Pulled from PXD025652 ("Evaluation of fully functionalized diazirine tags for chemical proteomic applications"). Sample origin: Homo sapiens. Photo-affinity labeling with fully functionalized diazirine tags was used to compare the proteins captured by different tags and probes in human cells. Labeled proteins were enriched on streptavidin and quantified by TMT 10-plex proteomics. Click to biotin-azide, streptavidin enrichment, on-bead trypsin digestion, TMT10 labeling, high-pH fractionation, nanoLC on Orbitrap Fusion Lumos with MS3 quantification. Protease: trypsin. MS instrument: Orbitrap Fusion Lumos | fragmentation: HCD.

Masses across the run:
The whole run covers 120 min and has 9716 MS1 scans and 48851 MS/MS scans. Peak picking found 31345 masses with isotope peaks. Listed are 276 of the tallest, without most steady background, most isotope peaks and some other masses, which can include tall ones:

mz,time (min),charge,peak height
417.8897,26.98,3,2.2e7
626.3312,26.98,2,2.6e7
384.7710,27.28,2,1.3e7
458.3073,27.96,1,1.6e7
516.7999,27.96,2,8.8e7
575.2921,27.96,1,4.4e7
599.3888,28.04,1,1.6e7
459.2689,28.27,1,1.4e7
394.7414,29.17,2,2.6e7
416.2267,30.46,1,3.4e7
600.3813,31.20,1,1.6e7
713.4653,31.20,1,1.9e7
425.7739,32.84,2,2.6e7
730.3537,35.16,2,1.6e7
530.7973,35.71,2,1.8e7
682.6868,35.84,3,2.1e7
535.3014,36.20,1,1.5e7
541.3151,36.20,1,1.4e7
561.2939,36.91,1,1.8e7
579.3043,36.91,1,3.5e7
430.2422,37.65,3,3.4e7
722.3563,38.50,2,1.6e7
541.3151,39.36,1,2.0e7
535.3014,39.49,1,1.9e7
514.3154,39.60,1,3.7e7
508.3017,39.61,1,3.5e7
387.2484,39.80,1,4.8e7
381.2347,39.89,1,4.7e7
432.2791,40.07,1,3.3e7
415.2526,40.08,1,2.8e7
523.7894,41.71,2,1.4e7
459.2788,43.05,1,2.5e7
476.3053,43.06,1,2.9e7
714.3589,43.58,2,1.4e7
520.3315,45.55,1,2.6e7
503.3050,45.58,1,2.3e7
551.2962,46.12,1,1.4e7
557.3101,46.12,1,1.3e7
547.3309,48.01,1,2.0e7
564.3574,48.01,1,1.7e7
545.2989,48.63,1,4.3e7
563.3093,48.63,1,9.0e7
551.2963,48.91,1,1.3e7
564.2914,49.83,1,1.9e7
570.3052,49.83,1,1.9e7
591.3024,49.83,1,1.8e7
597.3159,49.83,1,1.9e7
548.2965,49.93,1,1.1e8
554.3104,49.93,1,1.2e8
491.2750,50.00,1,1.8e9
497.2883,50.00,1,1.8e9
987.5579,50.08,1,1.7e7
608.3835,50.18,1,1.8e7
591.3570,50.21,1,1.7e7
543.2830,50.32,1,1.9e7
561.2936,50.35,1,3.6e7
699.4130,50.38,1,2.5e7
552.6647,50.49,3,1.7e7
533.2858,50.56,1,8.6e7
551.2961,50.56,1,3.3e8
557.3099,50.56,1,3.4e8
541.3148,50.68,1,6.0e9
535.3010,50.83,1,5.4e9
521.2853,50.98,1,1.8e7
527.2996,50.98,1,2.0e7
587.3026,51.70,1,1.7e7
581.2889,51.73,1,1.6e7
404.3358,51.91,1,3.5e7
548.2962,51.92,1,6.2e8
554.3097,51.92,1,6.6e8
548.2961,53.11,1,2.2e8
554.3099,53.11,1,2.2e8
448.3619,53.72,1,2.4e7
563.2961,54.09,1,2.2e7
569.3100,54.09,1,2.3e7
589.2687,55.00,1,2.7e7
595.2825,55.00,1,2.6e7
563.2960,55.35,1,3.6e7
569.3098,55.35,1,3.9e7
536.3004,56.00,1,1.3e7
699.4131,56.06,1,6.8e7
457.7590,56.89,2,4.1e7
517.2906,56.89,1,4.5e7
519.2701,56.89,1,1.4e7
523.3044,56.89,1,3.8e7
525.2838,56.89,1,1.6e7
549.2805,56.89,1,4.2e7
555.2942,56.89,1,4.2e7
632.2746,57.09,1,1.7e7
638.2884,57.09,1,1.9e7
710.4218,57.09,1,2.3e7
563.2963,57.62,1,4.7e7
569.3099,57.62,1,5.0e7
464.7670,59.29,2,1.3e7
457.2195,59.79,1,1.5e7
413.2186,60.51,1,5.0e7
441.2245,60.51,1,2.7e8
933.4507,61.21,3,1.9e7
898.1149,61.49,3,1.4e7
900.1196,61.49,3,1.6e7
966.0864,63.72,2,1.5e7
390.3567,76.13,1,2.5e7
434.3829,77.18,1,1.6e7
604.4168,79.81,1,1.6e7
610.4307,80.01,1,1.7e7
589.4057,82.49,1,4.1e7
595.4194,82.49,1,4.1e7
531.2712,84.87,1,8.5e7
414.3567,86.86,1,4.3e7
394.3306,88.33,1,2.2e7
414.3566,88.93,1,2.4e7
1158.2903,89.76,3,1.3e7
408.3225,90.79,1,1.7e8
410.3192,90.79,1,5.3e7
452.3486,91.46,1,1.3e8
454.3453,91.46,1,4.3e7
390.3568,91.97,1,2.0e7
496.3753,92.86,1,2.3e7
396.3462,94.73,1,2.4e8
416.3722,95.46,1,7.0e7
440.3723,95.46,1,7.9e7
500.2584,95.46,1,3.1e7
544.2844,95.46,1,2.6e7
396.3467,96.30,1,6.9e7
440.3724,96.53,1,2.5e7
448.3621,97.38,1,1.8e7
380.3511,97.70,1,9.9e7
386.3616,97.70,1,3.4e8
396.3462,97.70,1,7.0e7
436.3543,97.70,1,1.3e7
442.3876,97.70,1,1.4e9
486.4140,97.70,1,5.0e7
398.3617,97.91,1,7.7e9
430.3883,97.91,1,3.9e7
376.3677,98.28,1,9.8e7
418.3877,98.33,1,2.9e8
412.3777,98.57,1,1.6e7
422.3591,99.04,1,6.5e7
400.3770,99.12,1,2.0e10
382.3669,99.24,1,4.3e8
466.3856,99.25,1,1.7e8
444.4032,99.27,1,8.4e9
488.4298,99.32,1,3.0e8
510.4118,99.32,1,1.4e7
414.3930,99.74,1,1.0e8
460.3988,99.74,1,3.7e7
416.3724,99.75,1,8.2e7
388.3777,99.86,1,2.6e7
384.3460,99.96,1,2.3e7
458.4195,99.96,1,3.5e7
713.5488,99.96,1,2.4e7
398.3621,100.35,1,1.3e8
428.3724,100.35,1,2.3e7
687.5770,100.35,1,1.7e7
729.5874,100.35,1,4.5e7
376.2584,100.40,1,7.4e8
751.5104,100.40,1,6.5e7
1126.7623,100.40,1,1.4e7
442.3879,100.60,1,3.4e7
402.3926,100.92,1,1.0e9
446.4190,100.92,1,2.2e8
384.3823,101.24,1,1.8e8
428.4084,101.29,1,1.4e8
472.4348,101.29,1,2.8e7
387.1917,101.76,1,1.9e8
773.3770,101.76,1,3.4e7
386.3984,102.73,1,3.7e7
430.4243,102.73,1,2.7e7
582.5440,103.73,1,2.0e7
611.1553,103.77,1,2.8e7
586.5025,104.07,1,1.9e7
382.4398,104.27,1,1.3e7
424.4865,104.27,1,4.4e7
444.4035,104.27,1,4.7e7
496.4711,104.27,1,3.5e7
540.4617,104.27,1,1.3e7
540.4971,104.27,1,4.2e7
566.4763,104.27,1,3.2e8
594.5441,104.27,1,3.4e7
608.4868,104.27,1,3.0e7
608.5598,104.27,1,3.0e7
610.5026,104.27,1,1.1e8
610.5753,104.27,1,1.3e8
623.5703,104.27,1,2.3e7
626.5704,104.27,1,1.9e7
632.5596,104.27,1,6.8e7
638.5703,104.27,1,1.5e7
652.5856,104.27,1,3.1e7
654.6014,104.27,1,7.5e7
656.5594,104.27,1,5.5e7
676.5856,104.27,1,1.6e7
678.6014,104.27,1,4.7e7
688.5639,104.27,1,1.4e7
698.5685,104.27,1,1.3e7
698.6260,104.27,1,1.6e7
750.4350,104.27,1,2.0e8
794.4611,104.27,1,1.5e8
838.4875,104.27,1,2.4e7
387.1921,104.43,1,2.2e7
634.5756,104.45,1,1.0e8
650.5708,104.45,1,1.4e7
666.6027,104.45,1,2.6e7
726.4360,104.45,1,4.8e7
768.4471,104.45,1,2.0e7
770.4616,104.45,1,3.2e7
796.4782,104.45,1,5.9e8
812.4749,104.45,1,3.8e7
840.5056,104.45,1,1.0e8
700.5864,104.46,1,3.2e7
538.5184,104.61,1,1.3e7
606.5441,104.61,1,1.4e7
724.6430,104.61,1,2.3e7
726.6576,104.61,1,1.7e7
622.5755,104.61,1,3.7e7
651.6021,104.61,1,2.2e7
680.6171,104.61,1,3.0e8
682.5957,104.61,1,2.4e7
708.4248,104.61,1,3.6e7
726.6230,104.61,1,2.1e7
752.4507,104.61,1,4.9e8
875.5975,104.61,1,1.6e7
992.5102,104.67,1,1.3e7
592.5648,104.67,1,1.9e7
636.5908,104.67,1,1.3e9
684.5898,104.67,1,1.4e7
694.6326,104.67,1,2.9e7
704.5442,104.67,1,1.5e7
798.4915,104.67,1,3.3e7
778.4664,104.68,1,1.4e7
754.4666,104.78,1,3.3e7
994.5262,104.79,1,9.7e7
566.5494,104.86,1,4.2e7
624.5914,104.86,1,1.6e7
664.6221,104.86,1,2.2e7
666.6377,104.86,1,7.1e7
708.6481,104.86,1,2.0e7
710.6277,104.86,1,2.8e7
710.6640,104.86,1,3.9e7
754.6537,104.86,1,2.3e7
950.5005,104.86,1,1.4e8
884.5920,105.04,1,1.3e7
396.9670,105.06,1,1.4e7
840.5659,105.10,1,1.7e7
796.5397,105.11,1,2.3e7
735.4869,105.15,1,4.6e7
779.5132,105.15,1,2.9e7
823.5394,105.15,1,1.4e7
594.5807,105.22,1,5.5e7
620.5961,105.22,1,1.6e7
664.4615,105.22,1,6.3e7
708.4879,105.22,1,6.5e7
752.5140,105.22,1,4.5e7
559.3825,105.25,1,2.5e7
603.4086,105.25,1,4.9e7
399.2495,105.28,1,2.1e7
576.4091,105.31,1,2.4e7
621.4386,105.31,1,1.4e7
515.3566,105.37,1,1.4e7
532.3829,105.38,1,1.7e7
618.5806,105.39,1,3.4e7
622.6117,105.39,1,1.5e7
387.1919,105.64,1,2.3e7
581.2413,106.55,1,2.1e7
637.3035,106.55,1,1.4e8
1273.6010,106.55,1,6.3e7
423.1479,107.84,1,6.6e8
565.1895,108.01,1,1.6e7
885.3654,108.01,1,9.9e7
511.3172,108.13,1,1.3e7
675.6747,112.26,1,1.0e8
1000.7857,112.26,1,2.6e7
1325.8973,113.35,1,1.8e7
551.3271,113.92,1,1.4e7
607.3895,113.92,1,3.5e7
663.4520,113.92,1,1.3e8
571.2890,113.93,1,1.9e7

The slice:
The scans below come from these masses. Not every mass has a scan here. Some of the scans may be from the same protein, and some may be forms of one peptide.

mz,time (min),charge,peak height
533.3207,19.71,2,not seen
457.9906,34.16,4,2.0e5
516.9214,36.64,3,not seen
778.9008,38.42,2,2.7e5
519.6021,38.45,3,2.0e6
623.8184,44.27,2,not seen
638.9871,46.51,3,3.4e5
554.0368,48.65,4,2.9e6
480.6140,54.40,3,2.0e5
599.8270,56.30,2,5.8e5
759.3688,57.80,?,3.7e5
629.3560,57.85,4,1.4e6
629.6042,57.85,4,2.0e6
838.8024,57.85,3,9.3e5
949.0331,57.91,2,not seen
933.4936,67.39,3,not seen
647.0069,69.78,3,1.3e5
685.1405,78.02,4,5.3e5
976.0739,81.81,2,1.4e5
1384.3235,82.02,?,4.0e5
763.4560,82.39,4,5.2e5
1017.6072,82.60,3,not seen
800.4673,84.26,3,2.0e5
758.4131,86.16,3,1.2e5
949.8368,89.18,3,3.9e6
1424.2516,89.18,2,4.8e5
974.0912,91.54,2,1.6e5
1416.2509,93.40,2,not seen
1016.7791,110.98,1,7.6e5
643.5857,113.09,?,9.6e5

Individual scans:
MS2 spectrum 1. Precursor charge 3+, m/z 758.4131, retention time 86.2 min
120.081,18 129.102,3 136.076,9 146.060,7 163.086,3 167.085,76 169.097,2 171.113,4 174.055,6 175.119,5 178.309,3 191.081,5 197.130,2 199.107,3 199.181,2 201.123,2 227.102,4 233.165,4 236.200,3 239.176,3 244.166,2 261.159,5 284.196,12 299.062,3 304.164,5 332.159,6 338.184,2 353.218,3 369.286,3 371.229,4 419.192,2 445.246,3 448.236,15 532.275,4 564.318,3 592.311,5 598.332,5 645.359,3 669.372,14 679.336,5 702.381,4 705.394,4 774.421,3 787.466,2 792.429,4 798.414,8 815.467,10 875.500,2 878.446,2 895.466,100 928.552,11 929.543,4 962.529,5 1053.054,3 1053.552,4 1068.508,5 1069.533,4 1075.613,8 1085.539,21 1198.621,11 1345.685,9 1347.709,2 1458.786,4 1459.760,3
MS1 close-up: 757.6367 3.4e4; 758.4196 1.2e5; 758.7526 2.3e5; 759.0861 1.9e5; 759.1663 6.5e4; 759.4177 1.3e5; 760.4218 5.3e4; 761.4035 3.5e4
Interpreted peaks: 175.119 (y1 +R); 338.184 (y2 +Y); 598.332 (y4 +FL); 669.372 (y5 +A); 798.414 (y6 +E); 895.466 (y7 +P); 448.236 (y7²⁺); 1085.539 (y8 +W[Trp->Kynurenin]); 1198.621 (y9 +L); 1345.685 (y10 +F); 1458.786 (y11 +L); 171.113 (b2 +LG); 284.196 (b3 +L); 815.467 (b8); 928.552 (b9 +L); 1075.613 (b10 +F); 878.446 (y7-NH3); 1068.508 (y8-NH3); 787.466 (a8); 169.097 (internal PA); 199.107 (internal PE-CO); 201.123 (internal IS); 227.102 (internal PE); 233.165 (internal LF-CO); 261.159 (internal LF); 304.164 (internal LW[Trp->Kynurenin]); 332.159 (internal PAY); 371.229 (internal GLIS); 419.192 (internal SPAY); 445.246 (internal PAYL); 564.318 (internal LFLW[Trp->Kynurenin]); 592.311 (internal PAYLF); 705.394 (internal PAYLFL); 120.081 (imm. F); 136.076 (imm. Y)
Interpretation: LGLISPAYLFLW[Trp->Kynurenin]PEAFLYR, very likely, 85%
From: Derlin-1 (DERL1, Q9BUN8)

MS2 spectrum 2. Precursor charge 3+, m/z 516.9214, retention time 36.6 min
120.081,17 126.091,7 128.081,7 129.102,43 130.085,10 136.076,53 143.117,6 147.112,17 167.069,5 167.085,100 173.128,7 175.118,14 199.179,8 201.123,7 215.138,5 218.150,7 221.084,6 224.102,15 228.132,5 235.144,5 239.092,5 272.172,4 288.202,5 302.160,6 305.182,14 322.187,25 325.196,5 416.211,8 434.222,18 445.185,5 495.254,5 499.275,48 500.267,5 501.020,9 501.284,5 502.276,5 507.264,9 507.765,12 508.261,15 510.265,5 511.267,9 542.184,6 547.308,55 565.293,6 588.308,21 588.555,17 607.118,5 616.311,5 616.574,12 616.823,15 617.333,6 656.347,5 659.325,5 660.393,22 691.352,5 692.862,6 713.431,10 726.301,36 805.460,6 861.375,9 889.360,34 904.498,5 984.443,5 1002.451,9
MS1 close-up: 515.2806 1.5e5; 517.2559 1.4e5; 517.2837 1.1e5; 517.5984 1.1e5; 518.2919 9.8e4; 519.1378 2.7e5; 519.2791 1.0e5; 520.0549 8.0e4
Interpreted peaks: 147.112 (y1 +K); 218.150 (y2 +A); 305.182 (y3 +S); 434.222 (y4 +E); 547.308 (y5 +L); 660.393 (y6 +L); 322.187 (b3 +ALH); 726.301 (b7); 889.360 (b8 +Y); 445.185 (b8²⁺); 1002.451 (b9 +L); 129.102 (y1-H2O); 130.085 (y1-NH3); 201.123 (y2-NH3); 416.211 (y4-H2O); 984.443 (b9-H2O); 861.375 (a8); 136.076 (imm. Y)
Interpretation: ALHDSSDYLLESAK, near certain, 99%
From: Ceramide synthase 2 (CERS2, Q96G23)

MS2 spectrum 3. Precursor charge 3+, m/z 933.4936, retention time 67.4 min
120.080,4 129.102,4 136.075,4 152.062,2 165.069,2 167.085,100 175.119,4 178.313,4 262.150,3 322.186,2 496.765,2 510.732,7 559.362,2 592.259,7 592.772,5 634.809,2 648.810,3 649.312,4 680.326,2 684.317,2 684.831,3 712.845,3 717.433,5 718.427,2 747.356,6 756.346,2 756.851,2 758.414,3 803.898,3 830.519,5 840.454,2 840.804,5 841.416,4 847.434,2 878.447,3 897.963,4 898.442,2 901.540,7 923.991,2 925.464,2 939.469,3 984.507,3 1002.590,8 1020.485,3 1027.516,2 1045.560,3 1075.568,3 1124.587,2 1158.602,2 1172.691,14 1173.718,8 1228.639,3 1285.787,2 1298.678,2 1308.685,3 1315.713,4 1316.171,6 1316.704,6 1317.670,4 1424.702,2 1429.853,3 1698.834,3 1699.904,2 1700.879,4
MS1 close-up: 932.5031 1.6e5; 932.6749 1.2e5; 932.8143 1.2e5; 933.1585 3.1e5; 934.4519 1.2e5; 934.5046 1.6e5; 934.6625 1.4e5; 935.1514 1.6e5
Interpreted peaks: 175.119 (y1 +R); 262.150 (y2 +S); 559.362 (y5 +IAI); 717.433 (y7 +SA); 830.519 (y8 +L); 901.540 (y9 +A); 1002.590 (y10 +T); 1172.691 (y12 +GL); 1285.787 (y13 +I); 1429.853 (y15 +GS); 510.732 (b8²⁺); 592.259 (b9²⁺ +Y); 648.810 (b10²⁺ +L); 684.317 (b11²⁺ +A); 712.845 (b12²⁺ +G); 756.346 (b13²⁺ +S); 841.416 (b15²⁺ +IG); 897.963 (b16²⁺ +L); 747.356 (b13-H2O²⁺); 803.898 (b14-H2O²⁺); 939.469 (b17-H2O²⁺); 136.075 (imm. Y); 649.312 (b10²⁺ isotope); 756.851 (b13²⁺ isotope)
Interpretation: DRIHSTYM[Oxidation]YLAGSIGLTALSAIAISR picked at isotope +2, near certain, 99%
From: Growth hormone-inducible transmembrane protein (GHITM, Q9H3K2)

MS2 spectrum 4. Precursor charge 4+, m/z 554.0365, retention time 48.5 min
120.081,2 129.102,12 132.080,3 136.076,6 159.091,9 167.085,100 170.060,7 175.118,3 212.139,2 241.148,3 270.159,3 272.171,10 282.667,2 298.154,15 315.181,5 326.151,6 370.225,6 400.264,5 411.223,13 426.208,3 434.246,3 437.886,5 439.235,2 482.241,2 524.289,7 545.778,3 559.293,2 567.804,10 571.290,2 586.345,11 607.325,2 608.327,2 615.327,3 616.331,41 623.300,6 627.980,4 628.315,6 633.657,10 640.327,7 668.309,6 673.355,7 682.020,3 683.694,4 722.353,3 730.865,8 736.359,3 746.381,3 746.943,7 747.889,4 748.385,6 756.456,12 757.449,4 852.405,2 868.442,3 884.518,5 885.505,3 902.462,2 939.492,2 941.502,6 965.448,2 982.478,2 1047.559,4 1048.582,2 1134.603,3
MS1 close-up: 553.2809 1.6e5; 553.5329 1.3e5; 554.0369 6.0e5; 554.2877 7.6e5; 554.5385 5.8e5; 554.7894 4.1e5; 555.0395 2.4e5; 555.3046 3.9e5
Interpreted peaks: 175.118 (y1 +R); 272.171 (y2 +P); 400.264 (y3 +K); 586.345 (y4 +W); 756.456 (y6 +GI); 524.289 (y8²⁺ +YQ); 1134.603 (y9 +S); 567.804 (y9²⁺); 616.331 (y10²⁺ +P); 411.223 (y10³⁺); 673.355 (y11²⁺ +N); 730.865 (y12²⁺ +D); 633.657 (y16³⁺); 315.181 (b2 +WK); 640.327 (b5 +PPM); 868.442 (b7 +ID); 982.478 (b8 +N); 434.246 (y7-NH3²⁺); 559.293 (y9-NH3²⁺); 607.325 (y10-H2O²⁺); 722.353 (y12-NH3²⁺); 298.154 (b2-NH3); 623.300 (b5-NH3); 426.208 (b7-NH3²⁺); 965.448 (b8-NH3); 326.151 (internal PPM); 439.235 (internal PPMI); 668.309 (internal PPMIDN); 136.076 (imm. Y); 159.091 (imm. W)
Interpretation: WKPPMIDNPSYQGIWKPR, near certain, 99%
From: Calnexin (CANX, P27824)

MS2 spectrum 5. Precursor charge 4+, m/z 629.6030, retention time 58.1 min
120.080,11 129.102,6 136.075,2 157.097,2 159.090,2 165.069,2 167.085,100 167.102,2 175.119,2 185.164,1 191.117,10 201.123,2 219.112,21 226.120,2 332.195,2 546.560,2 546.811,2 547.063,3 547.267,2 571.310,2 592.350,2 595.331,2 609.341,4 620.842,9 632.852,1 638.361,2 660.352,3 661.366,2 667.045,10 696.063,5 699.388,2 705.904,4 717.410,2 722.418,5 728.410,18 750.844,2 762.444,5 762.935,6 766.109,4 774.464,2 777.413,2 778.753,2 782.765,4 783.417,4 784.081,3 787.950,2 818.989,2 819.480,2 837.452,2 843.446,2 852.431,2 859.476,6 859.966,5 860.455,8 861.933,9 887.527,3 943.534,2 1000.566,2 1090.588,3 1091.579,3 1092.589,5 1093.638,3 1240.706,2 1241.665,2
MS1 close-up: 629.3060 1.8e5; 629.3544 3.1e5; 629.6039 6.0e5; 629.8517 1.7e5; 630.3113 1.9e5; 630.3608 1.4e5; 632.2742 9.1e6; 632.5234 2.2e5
Interpreted peaks: 175.119 (y1 +R); 609.341 (y5); 722.418 (y6 +I); 859.476 (y7 +H); 620.842 (y11²⁺); 705.904 (y13²⁺ +GL); 762.444 (y14²⁺ +L); 818.989 (y15²⁺ +I); 887.527 (y16²⁺ +H); 1000.566 (y18²⁺ +PQ[Deamidated]); 1092.589 (y20²⁺ +PS); 219.112 (b2 +FA); 332.195 (b3 +L); 638.361 (b12²⁺); 728.410 (b20³⁺); 943.534 (y17-NH3²⁺); 595.331 (b6-H2O); 191.117 (a2); 120.080 (imm. F); 136.075 (imm. Y)
Interpretation: FALPSPQ[Deamidated]HILGLPVGQHIYLSAR, toss-up, 55%; or FALPSPQHILGLPVGQHIYLSAR picked at isotope +1, toss-up, 40%
From: NADH-cytochrome b5 reductase 3 (CYB5R3, P00387)

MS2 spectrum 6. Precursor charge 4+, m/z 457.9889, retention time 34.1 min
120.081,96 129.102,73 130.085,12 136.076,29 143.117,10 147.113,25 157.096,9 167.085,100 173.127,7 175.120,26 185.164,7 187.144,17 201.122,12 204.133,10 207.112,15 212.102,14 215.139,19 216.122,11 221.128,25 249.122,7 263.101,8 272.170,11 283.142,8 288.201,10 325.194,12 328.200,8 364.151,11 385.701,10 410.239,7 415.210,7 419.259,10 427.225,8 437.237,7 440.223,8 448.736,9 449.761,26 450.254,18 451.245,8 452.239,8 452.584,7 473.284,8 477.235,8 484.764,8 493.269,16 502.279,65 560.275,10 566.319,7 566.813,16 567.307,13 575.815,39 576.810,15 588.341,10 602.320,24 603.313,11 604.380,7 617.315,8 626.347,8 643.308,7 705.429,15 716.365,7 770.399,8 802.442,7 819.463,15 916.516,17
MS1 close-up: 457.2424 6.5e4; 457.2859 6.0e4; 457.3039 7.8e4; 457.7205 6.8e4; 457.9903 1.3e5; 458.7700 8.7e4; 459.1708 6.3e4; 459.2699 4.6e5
Interpreted peaks: 147.113 (y1 +K); 204.133 (y2 +G); 419.259 (y4 +KS); 604.380 (y6 +GK); 705.429 (y7 +T); 819.463 (y8 +N); 410.239 (y8²⁺); 916.516 (y9 +P); 502.279 (y10²⁺ +S); 575.815 (y11²⁺ +F); 626.347 (y12²⁺ +T); 215.139 (b2 +LT); 477.235 (b4 +FD); 129.102 (y1-H2O); 130.085 (y1-NH3); 802.442 (y8-NH3); 449.761 (y9-H2O²⁺); 450.254 (y9-NH3²⁺); 493.269 (y10-H2O²⁺); 566.813 (y11-H2O²⁺); 567.307 (y11-NH3²⁺); 560.275 (b5-H2O); 187.144 (a2); 212.102 (internal PN); 221.128 (internal TF-CO); 249.122 (internal TF); 263.101 (internal FD); 364.151 (internal TFD); 120.081 (imm. F)
Interpretation: LTFDTTFSPNTGKKSGK, near certain, 99%
From: Non-selective voltage-gated ion channel VDAC2 (VDAC2, P45880)

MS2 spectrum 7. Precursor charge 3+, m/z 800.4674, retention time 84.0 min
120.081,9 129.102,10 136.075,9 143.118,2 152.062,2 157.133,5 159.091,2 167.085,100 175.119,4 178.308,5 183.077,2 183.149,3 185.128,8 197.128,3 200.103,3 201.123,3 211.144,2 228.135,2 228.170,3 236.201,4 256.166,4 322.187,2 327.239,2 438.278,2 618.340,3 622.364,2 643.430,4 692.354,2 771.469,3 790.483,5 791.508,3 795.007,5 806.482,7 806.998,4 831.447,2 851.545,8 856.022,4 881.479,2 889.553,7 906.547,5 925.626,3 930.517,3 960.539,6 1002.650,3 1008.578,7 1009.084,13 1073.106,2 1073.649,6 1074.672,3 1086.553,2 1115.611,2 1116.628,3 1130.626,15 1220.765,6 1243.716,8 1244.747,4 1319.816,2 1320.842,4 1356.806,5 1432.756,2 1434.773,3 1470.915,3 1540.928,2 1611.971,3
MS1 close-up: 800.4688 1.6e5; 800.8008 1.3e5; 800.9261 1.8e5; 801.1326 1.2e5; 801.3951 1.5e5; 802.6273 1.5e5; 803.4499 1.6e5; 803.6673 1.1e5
Interpreted peaks: 618.340 (y5); 960.539 (y9); 1130.626 (y11 +GL); 1243.716 (y12 +L); 622.364 (y12²⁺); 1356.806 (y13 +L); 1540.928 (y15 +AI); 1611.971 (y16 +A); 806.482 (y16²⁺); 856.022 (y17²⁺ +V); 906.547 (y18²⁺ +T); 1008.578 (y20²⁺ +GF); 185.128 (b2 +IA); 256.166 (b3 +A); 930.517 (b10); 157.133 (a2); 228.170 (a3); 120.081 (imm. F); 1009.084 (y20²⁺ isotope)
Interpretation: IAAQGFTVAAILLGLAVTAMKSRP, near certain, 99%
From: HIG1 domain family member 2A, mitochondrial (HIGD2A, Q9BW72)

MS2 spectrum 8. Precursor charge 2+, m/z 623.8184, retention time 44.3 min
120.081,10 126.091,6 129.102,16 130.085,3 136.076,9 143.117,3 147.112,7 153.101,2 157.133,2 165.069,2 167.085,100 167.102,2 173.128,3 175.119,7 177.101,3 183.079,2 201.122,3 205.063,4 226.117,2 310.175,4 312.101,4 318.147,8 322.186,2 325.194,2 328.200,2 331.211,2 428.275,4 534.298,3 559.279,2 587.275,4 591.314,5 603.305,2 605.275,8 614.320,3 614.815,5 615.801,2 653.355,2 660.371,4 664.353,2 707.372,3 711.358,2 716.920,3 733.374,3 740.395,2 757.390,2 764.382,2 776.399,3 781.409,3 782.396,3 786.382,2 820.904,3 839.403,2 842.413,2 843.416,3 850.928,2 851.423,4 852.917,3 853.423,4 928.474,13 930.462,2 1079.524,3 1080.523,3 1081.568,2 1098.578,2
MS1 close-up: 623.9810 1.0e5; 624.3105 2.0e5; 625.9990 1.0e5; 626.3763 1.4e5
Interpreted peaks: 147.112 (y1 +K); 310.175 (y2 +Y); 781.409 (y6); 928.474 (y7 +F); 1098.578 (y9 +GI); 205.063 (b2 +M[Oxidation]G); 318.147 (b3 +I); 129.102 (y1-H2O); 130.085 (y1-NH3); 764.382 (y6-NH3); 591.314 (parent-CH4SO²⁺); 120.081 (imm. F); 136.076 (imm. Y)
Interpretation: M[Oxidation]GIFQETLYK picked at isotope +1, very likely, 90%
From: Nucleotide sugar transporter SLC35B4 (SLC35B4, Q969S0)

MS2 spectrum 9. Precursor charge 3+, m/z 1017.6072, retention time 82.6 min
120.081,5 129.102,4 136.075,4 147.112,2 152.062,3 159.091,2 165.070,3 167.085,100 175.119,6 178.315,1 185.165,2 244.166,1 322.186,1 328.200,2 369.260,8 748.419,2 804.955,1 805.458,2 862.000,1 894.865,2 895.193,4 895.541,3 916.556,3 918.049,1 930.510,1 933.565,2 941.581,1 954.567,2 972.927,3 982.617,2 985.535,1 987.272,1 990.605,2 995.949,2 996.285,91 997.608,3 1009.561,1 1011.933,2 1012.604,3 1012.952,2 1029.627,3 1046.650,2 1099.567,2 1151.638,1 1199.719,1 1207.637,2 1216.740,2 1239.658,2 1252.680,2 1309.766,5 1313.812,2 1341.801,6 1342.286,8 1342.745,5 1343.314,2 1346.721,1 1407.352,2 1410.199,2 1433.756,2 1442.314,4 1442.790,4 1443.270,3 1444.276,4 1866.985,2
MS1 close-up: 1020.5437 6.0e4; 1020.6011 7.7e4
Interpreted peaks: 175.119 (y1 +R); 933.565 (y8); 1046.650 (y9 +I); 1216.740 (y11 +AV); 1341.801 (y25²⁺); 369.260 (b3 +VIR); 748.419 (b14²⁺); 804.955 (b15²⁺ +L); 918.049 (b17²⁺ +LL); 1029.627 (y9-NH3); 1199.719 (y11-NH3); 185.165 (a2); 1011.933 (parent-NH3³⁺); 136.075 (imm. Y); 805.458 (b15²⁺ isotope)
Interpretation: VIRPPNYAGPLM[Oxidation]LGLLLAVIGGLVYLRR, very likely, 90%
From: Dolichyl-diphosphooligosaccharide--protein glycosyltransferase subunit MAGT1 (MAGT1, Q9H0U3)

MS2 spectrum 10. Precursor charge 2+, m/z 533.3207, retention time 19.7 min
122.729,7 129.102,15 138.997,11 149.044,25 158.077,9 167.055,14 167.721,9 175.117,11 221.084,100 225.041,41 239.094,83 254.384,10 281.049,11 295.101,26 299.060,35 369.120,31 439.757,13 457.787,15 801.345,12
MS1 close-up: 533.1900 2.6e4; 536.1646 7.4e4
Interpreted peaks: no assignments
Interpretation: none found

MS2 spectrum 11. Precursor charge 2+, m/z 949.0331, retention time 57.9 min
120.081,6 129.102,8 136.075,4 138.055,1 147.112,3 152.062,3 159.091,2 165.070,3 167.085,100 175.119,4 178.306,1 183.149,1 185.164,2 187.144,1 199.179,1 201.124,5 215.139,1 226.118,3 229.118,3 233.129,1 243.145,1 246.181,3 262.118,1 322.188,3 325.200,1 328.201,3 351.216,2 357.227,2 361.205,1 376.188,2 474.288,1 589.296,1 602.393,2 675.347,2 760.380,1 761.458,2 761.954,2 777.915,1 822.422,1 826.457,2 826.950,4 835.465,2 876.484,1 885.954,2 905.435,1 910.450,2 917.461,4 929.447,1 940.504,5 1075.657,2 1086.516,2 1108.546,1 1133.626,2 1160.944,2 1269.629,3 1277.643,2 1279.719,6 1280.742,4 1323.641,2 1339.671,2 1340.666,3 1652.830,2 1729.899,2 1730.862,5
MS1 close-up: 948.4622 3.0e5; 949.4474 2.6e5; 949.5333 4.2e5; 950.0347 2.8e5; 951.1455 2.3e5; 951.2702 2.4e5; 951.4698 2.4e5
Interpreted peaks: 147.112 (y1 +K); 246.181 (y2 +V); 361.205 (y3 +D); 474.288 (y4 +L); 602.393 (y5 +K); 1075.657 (y10); 1279.719 (y12 +GF); 761.458 (y14²⁺ +NK); 229.118 (b2 +DI); 376.188 (b3 +F); 675.347 (b6 +NKG); 822.422 (b7 +F); 826.457 (b15²⁺); 129.102 (y1-H2O); 1277.643 (b12-H2O); 201.124 (a2); 940.504 (parent-NH3²⁺); 120.081 (imm. F); 761.954 (y14²⁺ isotope)
Interpretation: DIFNKGFGFGLVKLDVK, near certain, 99%
From: Non-selective voltage-gated ion channel VDAC2 (VDAC2, P45880)

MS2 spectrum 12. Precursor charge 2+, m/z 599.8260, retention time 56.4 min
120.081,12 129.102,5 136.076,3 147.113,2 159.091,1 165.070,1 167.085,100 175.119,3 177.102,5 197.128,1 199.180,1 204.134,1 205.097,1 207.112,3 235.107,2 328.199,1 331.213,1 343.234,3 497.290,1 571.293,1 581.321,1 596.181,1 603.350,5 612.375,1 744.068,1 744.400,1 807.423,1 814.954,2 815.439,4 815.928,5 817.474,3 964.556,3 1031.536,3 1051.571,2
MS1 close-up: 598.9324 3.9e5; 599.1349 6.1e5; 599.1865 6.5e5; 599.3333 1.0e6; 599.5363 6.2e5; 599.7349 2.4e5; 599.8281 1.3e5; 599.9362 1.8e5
Interpreted peaks: 147.113 (y1 +K); 343.234 (y3 +PV); 603.350 (y5 +PY); 817.474 (y7 +TL); 964.556 (y8 +F); 1051.571 (y9 +S); 235.107 (b2 +FS); 129.102 (y1-H2O); 207.112 (a2); 120.081 (imm. F); 136.076 (imm. Y)
Interpretation: FSFTLPYPVK, near certain, 99%
From: Very-long-chain (3R)-3-hydroxyacyl-CoA dehydratase 3 (HACD3, Q9P035)

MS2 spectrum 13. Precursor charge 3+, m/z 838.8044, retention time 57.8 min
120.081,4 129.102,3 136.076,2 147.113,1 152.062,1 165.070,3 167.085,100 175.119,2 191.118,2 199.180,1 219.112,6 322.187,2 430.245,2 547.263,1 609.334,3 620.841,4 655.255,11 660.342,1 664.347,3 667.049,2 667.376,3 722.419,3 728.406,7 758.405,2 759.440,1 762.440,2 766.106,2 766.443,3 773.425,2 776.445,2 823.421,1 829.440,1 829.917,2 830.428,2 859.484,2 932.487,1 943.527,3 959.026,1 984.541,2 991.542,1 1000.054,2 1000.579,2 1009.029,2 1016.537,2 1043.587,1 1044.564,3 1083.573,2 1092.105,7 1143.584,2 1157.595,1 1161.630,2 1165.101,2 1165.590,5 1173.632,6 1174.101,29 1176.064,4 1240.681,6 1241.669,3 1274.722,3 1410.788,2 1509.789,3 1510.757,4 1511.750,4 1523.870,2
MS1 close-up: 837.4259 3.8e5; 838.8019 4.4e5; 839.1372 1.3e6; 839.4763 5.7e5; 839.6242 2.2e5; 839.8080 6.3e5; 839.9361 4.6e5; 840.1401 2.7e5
Interpreted peaks: 175.119 (y1 +R); 609.334 (y5); 722.419 (y6 +I); 859.484 (y7 +H); 430.245 (y7²⁺); 1044.564 (y9 +GQ); 1240.681 (y11 +PV); 620.841 (y11²⁺); 1410.788 (y13 +GL); 1523.870 (y14 +L); 762.440 (y14²⁺); 1000.054 (y18²⁺); 1043.587 (y19²⁺ +S); 1092.105 (y20²⁺ +P); 728.406 (y20³⁺); 766.106 (y21³⁺ +L); 219.112 (b2 +FA); 991.542 (b9); 1161.630 (b11 +LG); 1274.722 (b12 +L); 191.118 (a2); 547.263 (internal PSPQH); 660.342 (internal PSPQHI); 120.081 (imm. F); 136.076 (imm. Y); 766.443 (y21³⁺ isotope)
Interpretation: FALPSPQHILGLPVGQHIYLSAR, near certain, 99%
From: NADH-cytochrome b5 reductase 3 (CYB5R3, P00387)

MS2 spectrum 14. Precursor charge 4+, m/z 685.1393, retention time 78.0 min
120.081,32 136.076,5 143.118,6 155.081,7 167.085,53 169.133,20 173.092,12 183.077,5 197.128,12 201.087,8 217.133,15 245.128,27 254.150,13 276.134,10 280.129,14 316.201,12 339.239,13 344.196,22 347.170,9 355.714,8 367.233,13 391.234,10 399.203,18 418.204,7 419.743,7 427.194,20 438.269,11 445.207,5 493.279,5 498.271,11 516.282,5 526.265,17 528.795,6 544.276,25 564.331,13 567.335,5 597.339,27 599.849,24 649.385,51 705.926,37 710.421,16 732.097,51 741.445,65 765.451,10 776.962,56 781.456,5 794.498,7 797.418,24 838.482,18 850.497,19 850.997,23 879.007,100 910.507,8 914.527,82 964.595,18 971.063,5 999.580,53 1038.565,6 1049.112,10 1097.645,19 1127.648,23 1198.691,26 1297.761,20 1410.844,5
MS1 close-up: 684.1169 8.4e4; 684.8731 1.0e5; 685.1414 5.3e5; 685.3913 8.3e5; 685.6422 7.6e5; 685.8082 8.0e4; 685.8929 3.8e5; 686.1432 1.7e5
Interpreted peaks: 964.595 (y8); 1127.648 (y9 +Y); 564.331 (y9²⁺); 1198.691 (y10 +A); 599.849 (y10²⁺); 1297.761 (y11 +V); 649.385 (y11²⁺); 1410.844 (y12 +I); 705.926 (y12²⁺); 741.445 (y13²⁺ +A); 776.962 (y14²⁺ +A); 850.497 (y15²⁺ +F); 567.335 (y15³⁺); 879.007 (y16²⁺ +G); 914.527 (y17²⁺ +A); 971.063 (y18²⁺ +I); 999.580 (y19²⁺ +G); 1049.112 (y20²⁺ +V); 1097.645 (y21²⁺ +P); 732.097 (y21³⁺); 201.087 (b2 +EA); 445.207 (b4 +PF); 544.276 (b5 +V); 797.418 (b8 +PVG); 910.507 (b9 +I); 1038.565 (b11 +AG); 183.077 (b2-H2O); 280.129 (b3-H2O); 427.194 (b4-H2O); 526.265 (b5-H2O); 173.092 (a2); 516.282 (a5); 169.133 (internal VP-CO); 197.128 (internal VP); 217.133 (internal PF-CO); 245.128 (internal PF); 254.150 (internal PVG); 276.134 (internal AGF); 344.196 (internal PFV); 347.170 (internal AGFA); 367.233 (internal PVGI); 438.269 (internal PVGIA); 597.339 (internal PFVPVG); 120.081 (imm. F); 136.076 (imm. Y); 850.997 (y15²⁺ isotope)
Interpretation: EAPFVPVGIAGFAAIVAYGLYKLKSR, near certain, 99%
From: HIG1 domain family member 1A, mitochondrial (HIGD1A, Q9Y241)

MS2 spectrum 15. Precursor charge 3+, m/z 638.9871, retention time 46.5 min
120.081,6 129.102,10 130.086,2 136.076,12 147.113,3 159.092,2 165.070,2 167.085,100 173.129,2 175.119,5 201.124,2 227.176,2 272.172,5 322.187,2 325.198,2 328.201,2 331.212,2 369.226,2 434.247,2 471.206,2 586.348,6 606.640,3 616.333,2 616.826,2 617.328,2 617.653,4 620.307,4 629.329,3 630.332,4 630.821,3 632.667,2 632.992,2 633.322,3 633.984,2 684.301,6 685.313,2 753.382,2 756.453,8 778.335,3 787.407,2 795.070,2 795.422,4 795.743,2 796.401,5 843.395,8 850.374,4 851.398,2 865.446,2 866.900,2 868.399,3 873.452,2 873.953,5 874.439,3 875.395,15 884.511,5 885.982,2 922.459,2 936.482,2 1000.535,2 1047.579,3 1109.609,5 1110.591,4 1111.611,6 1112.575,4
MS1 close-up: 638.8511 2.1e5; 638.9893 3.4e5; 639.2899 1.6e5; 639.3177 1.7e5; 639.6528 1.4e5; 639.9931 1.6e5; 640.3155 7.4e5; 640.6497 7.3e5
Compared with scan 4, the neutral mass is about 298.18 Da lighter. Shared peaks include that scan's y1, y2, y4, y6 and y10²⁺. Shifted by that mass: that scan's b8 to 684.301 (b6 here).
Interpreted peaks: 175.119 (y1 +R); 272.172 (y2 +P); 586.348 (y4 +WK); 756.453 (y6 +GI); 884.511 (y7 +Q); 1047.579 (y8 +Y); 616.333 (y10²⁺ +PS); 787.407 (y13²⁺ +IDN); 606.640 (y15³⁺ +PM[Oxidation]); 684.301 (b6); 868.399 (b8 +PS); 434.247 (y7-NH3²⁺); 620.307 (b6-CH4SO); 850.374 (b8-H2O); 632.992 (parent-H2O³⁺); 633.322 (parent-NH3³⁺); 136.076 (imm. Y); 159.092 (imm. W)
Interpretation: PPM[Oxidation]IDNPSYQGIWKPR, near certain, 99%
From: Calnexin (CANX, P27824)

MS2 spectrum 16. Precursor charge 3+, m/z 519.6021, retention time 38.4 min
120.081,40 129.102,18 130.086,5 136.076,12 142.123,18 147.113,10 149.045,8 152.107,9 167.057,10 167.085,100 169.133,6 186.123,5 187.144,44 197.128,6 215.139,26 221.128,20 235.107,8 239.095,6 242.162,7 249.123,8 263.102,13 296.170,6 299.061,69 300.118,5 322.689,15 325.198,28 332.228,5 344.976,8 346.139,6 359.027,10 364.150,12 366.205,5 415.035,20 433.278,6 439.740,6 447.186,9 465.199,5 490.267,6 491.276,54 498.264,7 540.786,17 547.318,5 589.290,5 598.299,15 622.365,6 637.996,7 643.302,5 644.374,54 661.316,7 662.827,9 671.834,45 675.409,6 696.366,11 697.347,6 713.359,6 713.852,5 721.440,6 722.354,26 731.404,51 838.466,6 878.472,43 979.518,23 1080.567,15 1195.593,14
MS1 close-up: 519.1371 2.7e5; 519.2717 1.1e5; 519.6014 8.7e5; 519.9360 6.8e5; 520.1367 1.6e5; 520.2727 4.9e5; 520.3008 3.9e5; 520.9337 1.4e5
Compared with scan 6, this peptide measures about 272.14 Da lighter. Shared peaks include scan 6's b2 and y1. Shifted by that mass, divided by the ion's charge: scan 6's y6 to 332.228 (y3 here), y7 to 433.278 (y4 here), y8 to 547.318 (y5 here), y9 to 644.374 (y6 here), y10²⁺ to 366.205 (y7²⁺ here).
Interpreted peaks: 147.113 (y1 +K); 332.228 (y3 +GK); 433.278 (y4 +T); 547.318 (y5 +N); 644.374 (y6 +P); 322.689 (y6²⁺); 731.404 (y7 +S); 366.205 (y7²⁺); 878.472 (y8 +F); 439.740 (y8²⁺); 979.518 (y9 +T); 490.267 (y9²⁺); 1080.567 (y10 +T); 540.786 (y10²⁺); 1195.593 (y11 +D); 598.299 (y11²⁺); 671.834 (y12²⁺ +F); 722.354 (y13²⁺ +T); 215.139 (b2 +LT); 129.102 (y1-H2O); 130.086 (y1-NH3); 589.290 (y11-H2O²⁺); 662.827 (y12-H2O²⁺); 713.359 (y13-H2O²⁺); 713.852 (y13-NH3²⁺); 197.128 (b2-H2O); 661.316 (b6-H2O); 187.144 (a2); 186.123 (internal GK); 221.128 (internal TF-CO); 235.107 (internal FS); 249.123 (internal TF); 263.102 (internal FD); 346.139 (internal TFD-H2O); 364.150 (internal TFD); 465.199 (internal TFDT); 498.264 (internal PNTGK); 120.081 (imm. F)
Interpretation: LTFDTTFSPNTGKK, near certain, 99%
From: Non-selective voltage-gated ion channel VDAC2 (VDAC2, P45880)

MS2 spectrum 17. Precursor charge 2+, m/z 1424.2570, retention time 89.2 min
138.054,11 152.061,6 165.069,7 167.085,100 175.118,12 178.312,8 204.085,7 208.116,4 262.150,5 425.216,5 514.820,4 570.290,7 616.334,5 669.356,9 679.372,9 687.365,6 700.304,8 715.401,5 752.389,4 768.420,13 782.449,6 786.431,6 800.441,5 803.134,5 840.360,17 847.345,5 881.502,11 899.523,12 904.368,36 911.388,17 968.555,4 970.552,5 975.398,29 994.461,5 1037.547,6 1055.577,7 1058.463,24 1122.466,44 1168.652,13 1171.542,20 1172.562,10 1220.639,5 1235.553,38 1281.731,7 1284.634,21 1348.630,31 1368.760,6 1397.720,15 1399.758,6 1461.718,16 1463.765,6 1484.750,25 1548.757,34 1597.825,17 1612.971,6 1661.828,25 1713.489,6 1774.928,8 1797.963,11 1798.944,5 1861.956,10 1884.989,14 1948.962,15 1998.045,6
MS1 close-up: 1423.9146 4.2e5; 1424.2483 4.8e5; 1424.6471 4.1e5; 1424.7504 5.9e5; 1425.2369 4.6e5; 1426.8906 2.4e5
Interpreted peaks: 175.118 (y1 +R); 262.150 (y2 +S); 425.216 (y3 +Y); 700.304 (y5 +QM[Oxidation]); 847.345 (y6 +M[Oxidation]); 904.368 (y7 +G); 975.398 (y8 +A); 1122.466 (y9 +F); 1235.553 (y10 +L); 1348.630 (y11 +L); 1461.718 (y12 +L); 1548.757 (y13 +S); 1661.828 (y14 +L); 1774.928 (y15 +L); 1861.956 (y16 +S); 1948.962 (y17 +S); 715.401 (b8); 786.431 (b9 +A); 899.523 (b10 +L); 1612.971 (b17); 840.360 (y7-CH4SO); 1058.463 (y9-CH4SO); 1284.634 (y11-CH4SO); 1397.720 (y12-CH4SO); 1484.750 (y13-CH4SO); 1797.963 (y16-CH4SO); 1884.989 (y17-CH4SO); 768.420 (b9-H2O); 881.502 (b10-H2O); 968.555 (b11-H2O); 1055.577 (b12-H2O); 1168.652 (b13-H2O); 1281.731 (b14-H2O); 1368.760 (b15-H2O)
Interpretation: VVGTGTSLALSSLLSLLLFAGM[Oxidation]QM[Oxidation]YSR, near certain, 99%
From: Dolichyl-diphosphooligosaccharide--protein glycosyltransferase subunit KCP2 (KRTCAP2, Q8N6L1)

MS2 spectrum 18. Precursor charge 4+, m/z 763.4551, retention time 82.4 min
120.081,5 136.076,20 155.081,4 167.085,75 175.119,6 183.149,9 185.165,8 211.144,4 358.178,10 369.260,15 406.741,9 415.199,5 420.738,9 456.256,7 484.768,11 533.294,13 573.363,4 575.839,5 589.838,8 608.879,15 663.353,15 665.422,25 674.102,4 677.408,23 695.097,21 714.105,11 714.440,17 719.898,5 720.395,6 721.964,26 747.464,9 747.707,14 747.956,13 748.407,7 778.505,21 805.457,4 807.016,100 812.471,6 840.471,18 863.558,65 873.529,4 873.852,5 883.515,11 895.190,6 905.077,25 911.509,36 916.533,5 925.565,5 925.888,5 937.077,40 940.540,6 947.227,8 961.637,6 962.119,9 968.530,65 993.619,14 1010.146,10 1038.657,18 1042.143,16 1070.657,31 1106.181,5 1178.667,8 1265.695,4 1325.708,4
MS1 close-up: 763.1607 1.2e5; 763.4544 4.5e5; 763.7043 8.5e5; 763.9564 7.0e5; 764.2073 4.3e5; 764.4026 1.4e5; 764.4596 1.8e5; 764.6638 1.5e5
The same neutral mass as scan 9, at another charge and at about the same time. The peaks in common include that scan's b3, b14²⁺ and y1.
Interpreted peaks: 175.119 (y1 +R); 573.363 (y10²⁺); 608.879 (y11²⁺ +A); 665.422 (y12²⁺ +L); 721.964 (y13²⁺ +L); 778.505 (y14²⁺ +L); 807.016 (y15²⁺ +G); 863.558 (y16²⁺ +L); 937.077 (y17²⁺ +M[Oxidation]); 993.619 (y18²⁺ +L); 1042.143 (y19²⁺ +P); 695.097 (y19³⁺); 1070.657 (y20²⁺ +G); 714.105 (y20³⁺); 1106.181 (y21²⁺ +A); 369.260 (b3 +VIR); 677.408 (b6 +PPN); 840.471 (b7 +Y); 420.738 (b7²⁺); 911.509 (b8 +A); 456.256 (b8²⁺); 968.530 (b9 +G); 484.768 (b9²⁺); 533.294 (b10²⁺ +P); 1178.667 (b11 +L); 589.838 (b11²⁺); 1325.708 (b12 +M[Oxidation]); 663.353 (b12²⁺); 719.898 (b13²⁺ +L); 748.407 (b14²⁺ +G); 916.533 (y8-NH3); 905.077 (y17-CH4SO²⁺); 1010.146 (y19-CH4SO²⁺); 1038.657 (y20-CH4SO²⁺); 185.165 (a2); 883.515 (a8); 940.540 (a9); 155.081 (internal GP); 183.149 (internal PL-CO); 211.144 (internal PL); 358.178 (internal PLM[Oxidation]); 415.199 (internal GPLM[Oxidation]); 136.076 (imm. Y); 714.440 (y20³⁺ isotope); 720.395 (b13²⁺ isotope)
Interpretation: VIRPPNYAGPLM[Oxidation]LGLLLAVIGGLVYLRR, near certain, 99%
From: Dolichyl-diphosphooligosaccharide--protein glycosyltransferase subunit MAGT1 (MAGT1, Q9H0U3)

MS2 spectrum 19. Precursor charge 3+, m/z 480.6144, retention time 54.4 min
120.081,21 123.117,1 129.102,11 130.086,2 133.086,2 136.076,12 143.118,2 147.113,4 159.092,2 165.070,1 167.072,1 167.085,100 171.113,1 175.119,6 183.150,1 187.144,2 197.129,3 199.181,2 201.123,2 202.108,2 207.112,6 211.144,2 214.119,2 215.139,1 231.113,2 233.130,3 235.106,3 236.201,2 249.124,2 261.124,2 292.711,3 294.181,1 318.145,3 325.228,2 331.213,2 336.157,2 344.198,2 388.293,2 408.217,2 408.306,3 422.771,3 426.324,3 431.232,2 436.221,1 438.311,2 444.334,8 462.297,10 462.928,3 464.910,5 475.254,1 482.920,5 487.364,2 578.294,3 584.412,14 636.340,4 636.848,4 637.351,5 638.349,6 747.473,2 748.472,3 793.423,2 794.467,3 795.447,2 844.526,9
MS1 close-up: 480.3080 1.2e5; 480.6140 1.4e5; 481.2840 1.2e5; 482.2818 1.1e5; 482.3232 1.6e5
Compared with scan 12, this peptide measures about 241.18 Da heavier. The peaks in common include that scan's b2 and y1. Shifted by that mass: that scan's y3 to 584.412 (y5 here), y5 to 844.526 (y7 here).
Interpreted peaks: 147.113 (y1 +K); 388.293 (y3 +KI); 487.364 (y4 +V); 584.412 (y5 +P); 292.711 (y5²⁺); 747.473 (y6 +Y); 844.526 (y7 +P); 422.771 (y7²⁺); 235.106 (b2 +FS); 129.102 (y1-H2O); 130.086 (y1-NH3); 578.294 (b5-H2O); 638.349 (b11-H2O²⁺); 207.112 (a2); 318.145 (internal SFT-H2O); 336.157 (internal SFT); 438.311 (internal PVKI); 475.254 (internal TLPY); 120.081 (imm. F); 136.076 (imm. Y)
Interpretation: FSFTLPYPVKIK, near certain, 98%
From: Very-long-chain (3R)-3-hydroxyacyl-CoA dehydratase 3 (HACD3, Q9P035)

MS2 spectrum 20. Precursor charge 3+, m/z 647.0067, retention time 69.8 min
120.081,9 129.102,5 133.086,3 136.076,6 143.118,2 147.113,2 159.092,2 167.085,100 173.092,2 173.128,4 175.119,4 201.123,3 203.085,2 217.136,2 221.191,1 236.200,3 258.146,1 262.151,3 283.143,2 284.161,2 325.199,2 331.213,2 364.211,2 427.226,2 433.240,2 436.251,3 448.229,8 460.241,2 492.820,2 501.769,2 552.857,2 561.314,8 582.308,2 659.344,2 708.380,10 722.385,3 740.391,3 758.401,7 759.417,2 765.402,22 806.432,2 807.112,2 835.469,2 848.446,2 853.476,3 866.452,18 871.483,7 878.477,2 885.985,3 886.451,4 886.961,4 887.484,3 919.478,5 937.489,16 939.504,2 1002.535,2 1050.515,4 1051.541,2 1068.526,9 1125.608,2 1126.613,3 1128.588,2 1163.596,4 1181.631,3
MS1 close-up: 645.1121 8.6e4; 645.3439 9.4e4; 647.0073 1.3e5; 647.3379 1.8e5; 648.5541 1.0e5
Interpreted peaks: 175.119 (y1 +R); 262.151 (y2 +S); 448.229 (y3 +W); 561.314 (y4 +I); 708.380 (y5 +F); 765.402 (y6 +G); 866.452 (y7 +T); 937.489 (y8 +A); 1068.526 (y9 +M); 201.123 (b2 +LS); 659.344 (b7); 758.401 (b8 +V); 871.483 (b9 +L); 1002.535 (b10 +M); 848.446 (y7-H2O); 919.478 (y8-H2O); 460.241 (y8-H2O²⁺); 1050.515 (y9-H2O); 1163.596 (y10-H2O); 582.308 (y10-H2O²⁺); 284.161 (b3-H2O); 740.391 (b8-H2O); 853.476 (b9-H2O); 173.128 (a2); 173.092 (internal TA); 203.085 (internal MA); 258.146 (internal SAV); 120.081 (imm. F); 159.092 (imm. W)
Interpretation: LSTAQSAVLMATGFIWSR, near certain, 99%
From: Mitochondrial pyruvate carrier 2 (MPC2, O95563)

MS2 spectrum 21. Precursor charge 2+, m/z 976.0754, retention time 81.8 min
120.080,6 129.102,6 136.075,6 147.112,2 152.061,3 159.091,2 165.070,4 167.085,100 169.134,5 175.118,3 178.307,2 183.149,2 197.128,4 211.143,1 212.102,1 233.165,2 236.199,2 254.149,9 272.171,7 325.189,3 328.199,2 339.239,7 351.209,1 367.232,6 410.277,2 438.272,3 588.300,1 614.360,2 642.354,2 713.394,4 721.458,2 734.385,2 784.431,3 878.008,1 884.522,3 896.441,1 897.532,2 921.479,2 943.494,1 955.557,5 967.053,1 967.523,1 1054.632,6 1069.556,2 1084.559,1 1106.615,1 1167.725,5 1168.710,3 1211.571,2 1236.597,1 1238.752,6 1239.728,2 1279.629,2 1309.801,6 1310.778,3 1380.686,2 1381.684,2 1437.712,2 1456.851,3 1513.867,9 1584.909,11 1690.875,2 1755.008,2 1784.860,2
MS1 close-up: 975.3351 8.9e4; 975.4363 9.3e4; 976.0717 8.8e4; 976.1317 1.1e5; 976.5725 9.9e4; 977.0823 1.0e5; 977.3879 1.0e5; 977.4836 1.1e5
Interpreted peaks: 147.112 (y1 +K); 721.458 (y6); 884.522 (y7 +Y); 955.557 (y8 +A); 1054.632 (y9 +V); 1167.725 (y10 +I); 1238.752 (y11 +A); 1456.851 (y13 +FA); 1513.867 (y14 +G); 1584.909 (y15 +A); 1755.008 (y17 +GI); 878.008 (y17²⁺); 197.128 (b2 +PV); 254.149 (b3 +G); 367.232 (b4 +I); 438.272 (b5 +A); 642.354 (b7 +GF); 713.394 (b8 +A); 784.431 (b9 +A); 129.102 (y1-H2O); 169.134 (a2); 339.239 (a4); 410.277 (a5); 614.360 (a7); 967.053 (parent-H2O²⁺); 120.080 (imm. F); 136.075 (imm. Y)
Interpretation: PVGIAGFAAIVAYGLYKLK, near certain, 99%
From: HIG1 domain family member 1A, mitochondrial (HIGD1A, Q9Y241)

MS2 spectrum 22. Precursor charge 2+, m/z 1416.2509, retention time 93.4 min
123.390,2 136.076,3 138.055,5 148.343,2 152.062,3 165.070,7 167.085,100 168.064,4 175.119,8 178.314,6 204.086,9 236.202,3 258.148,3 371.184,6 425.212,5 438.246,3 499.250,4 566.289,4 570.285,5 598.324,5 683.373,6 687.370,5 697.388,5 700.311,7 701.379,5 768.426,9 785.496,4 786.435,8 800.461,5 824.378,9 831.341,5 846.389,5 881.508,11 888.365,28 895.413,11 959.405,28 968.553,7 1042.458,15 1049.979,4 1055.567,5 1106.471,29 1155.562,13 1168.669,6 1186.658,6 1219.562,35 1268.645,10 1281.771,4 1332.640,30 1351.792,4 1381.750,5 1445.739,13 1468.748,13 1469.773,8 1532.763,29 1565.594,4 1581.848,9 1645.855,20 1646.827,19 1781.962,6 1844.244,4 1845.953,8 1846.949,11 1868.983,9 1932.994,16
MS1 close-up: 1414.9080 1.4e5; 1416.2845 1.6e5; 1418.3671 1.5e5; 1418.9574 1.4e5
Compared with scan 17, the neutral mass is about 16.01 Da lighter. The peaks in common include scan 17's b9, y1, y3 and y5. Shifted by that mass: scan 17's y6 to 831.341, y7 to 888.365, y8 to 959.405, y9 to 1106.471, y10 to 1219.562.
Interpreted peaks: 175.119 (y1 +R); 425.212 (y3 +YS); 700.311 (y5 +QM[Oxidation]); 831.341 (y6 +M); 888.365 (y7 +G); 959.405 (y8 +A); 1106.471 (y9 +F); 1219.562 (y10 +L); 1332.640 (y11 +L); 1445.739 (y12 +L); 1532.763 (y13 +S); 1645.855 (y14 +L); 1845.953 (y16 +SL); 1932.994 (y17 +S); 786.435 (b9); 1186.658 (b13); 895.413 (y8-CH4SO); 1155.562 (y10-CH4SO); 1268.645 (y11-CH4SO); 1581.848 (y14-CH4SO); 1781.962 (y16-CH4SO); 1868.983 (y17-CH4SO); 697.388 (b8-H2O); 768.426 (b9-H2O); 881.508 (b10-H2O); 968.553 (b11-H2O); 1055.567 (b12-H2O); 1168.669 (b13-H2O); 136.076 (imm. Y); 1846.949 (y16 isotope)
Interpretation: VVGTGTSLALSSLLSLLLFAGMQM[Oxidation]YSR, very likely, 95%; or VVGTGTSLALSSLLSLLLFAGM[Oxidation]QMYSR, long shot, 5%
From: Dolichyl-diphosphooligosaccharide--protein glycosyltransferase subunit KCP2 (KRTCAP2, Q8N6L1)

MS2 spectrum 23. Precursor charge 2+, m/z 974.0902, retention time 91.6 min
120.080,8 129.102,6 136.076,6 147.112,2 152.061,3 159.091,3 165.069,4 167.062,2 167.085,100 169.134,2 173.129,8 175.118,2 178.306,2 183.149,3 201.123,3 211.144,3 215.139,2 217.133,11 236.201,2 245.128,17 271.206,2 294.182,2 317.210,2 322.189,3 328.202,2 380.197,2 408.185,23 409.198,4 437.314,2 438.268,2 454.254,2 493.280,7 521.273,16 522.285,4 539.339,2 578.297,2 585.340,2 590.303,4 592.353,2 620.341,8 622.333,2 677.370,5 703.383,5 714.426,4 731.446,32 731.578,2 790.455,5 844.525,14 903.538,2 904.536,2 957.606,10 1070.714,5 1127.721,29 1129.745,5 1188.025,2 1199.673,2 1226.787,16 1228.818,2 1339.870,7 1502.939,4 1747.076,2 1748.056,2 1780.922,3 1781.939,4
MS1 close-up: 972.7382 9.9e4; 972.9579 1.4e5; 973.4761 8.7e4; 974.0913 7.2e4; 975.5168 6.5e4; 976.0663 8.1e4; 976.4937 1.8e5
Interpreted peaks: 147.112 (y1 +K); 294.182 (y2 +F); 731.446 (y6); 844.525 (y7 +L); 957.606 (y8 +L); 1127.721 (y10 +GL); 1226.787 (y11 +V); 1339.870 (y12 +L); 1502.939 (y13 +Y); 1747.076 (y15 +PF); 201.123 (b2 +TV); 129.102 (y1-H2O); 714.426 (y6-NH3); 590.303 (b5-H2O); 703.383 (b6-H2O); 173.129 (a2); 437.314 (internal LLLP); 438.268 (internal PLLN); 521.273 (internal PFYL); 585.340 (internal PLLNF); 620.341 (internal PFYLV); 677.370 (internal PFYLVG); 120.080 (imm. F); 136.076 (imm. Y)
Interpretation: TVPFYLVGLLLPLLNFK, near certain, 99%
From: Neutral amino acid transporter 9 (SLC38A9, Q8NBW4)

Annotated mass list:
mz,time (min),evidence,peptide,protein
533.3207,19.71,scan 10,unknown,-
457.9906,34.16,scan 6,LTFDTTFSPNTGKKSGK,VDAC2
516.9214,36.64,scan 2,ALHDSSDYLLESAK,CERS2
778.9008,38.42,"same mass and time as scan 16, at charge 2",LTFDTTFSPNTGKK,VDAC2
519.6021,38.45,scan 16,LTFDTTFSPNTGKK,VDAC2
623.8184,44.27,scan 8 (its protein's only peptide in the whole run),M[Oxidation]GIFQETLYK picked at isotope +1,SLC35B4 (rests on one peptide)
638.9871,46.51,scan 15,PPM[Oxidation]IDNPSYQGIWKPR,CANX
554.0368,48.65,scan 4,WKPPMIDNPSYQGIWKPR,CANX
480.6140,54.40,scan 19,FSFTLPYPVKIK,HACD3
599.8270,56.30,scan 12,FSFTLPYPVK,HACD3
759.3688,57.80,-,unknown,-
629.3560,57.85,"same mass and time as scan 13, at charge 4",FALPSPQHILGLPVGQHIYLSAR,CYB5R3
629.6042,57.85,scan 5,FALPSPQ[Deamidated]HILGLPVGQHIYLSAR (uncertain),CYB5R3
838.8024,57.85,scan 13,FALPSPQHILGLPVGQHIYLSAR,CYB5R3
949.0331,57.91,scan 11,DIFNKGFGFGLVKLDVK,VDAC2
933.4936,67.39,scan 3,DRIHSTYM[Oxidation]YLAGSIGLTALSAIAISR picked at isotope +2,GHITM
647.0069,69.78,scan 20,LSTAQSAVLMATGFIWSR,MPC2
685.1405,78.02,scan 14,EAPFVPVGIAGFAAIVAYGLYKLKSR,HIGD1A
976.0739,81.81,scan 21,PVGIAGFAAIVAYGLYKLK,HIGD1A
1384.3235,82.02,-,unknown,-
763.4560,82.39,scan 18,VIRPPNYAGPLM[Oxidation]LGLLLAVIGGLVYLRR,MAGT1
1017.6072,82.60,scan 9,VIRPPNYAGPLM[Oxidation]LGLLLAVIGGLVYLRR,MAGT1
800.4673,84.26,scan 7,IAAQGFTVAAILLGLAVTAMKSRP,HIGD2A
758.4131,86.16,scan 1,LGLISPAYLFLW[Trp->Kynurenin]PEAFLYR,DERL1
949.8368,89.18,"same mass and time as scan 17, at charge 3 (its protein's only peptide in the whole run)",VVGTGTSLALSSLLSLLLFAGM[Oxidation]QM[Oxidation]YSR,KRTCAP2 (rests on one peptide)
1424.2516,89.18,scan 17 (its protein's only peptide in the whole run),VVGTGTSLALSSLLSLLLFAGM[Oxidation]QM[Oxidation]YSR,KRTCAP2 (rests on one peptide)
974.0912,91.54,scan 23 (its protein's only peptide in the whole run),TVPFYLVGLLLPLLNFK,SLC38A9 (rests on one peptide)
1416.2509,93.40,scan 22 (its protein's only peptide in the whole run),VVGTGTSLALSSLLSLLLFAGMQM[Oxidation]YSR (site uncertain),KRTCAP2 (rests on one peptide)
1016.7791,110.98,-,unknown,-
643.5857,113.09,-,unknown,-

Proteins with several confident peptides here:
- Scans 4 and 15: 2 peptides of Calnexin (CANX, P27824). These scans cover residues 383-400 of its 592 residues.
- Scans 6, 11 and 16: 3 peptides of Non-selective voltage-gated ion channel VDAC2 (VDAC2, P45880). These scans cover residues 27-43 and 108-124 of its 294 residues.
- Scans 12 and 19: 2 peptides of Very-long-chain (3R)-3-hydroxyacyl-CoA dehydratase 3 (HACD3, Q9P035). These scans cover residues 310-321 of its 362 residues.
- Scans 14 and 21: 2 peptides of HIG1 domain family member 1A, mitochondrial (HIGD1A, Q9Y241). These scans cover residues 26-51 of its 93 residues.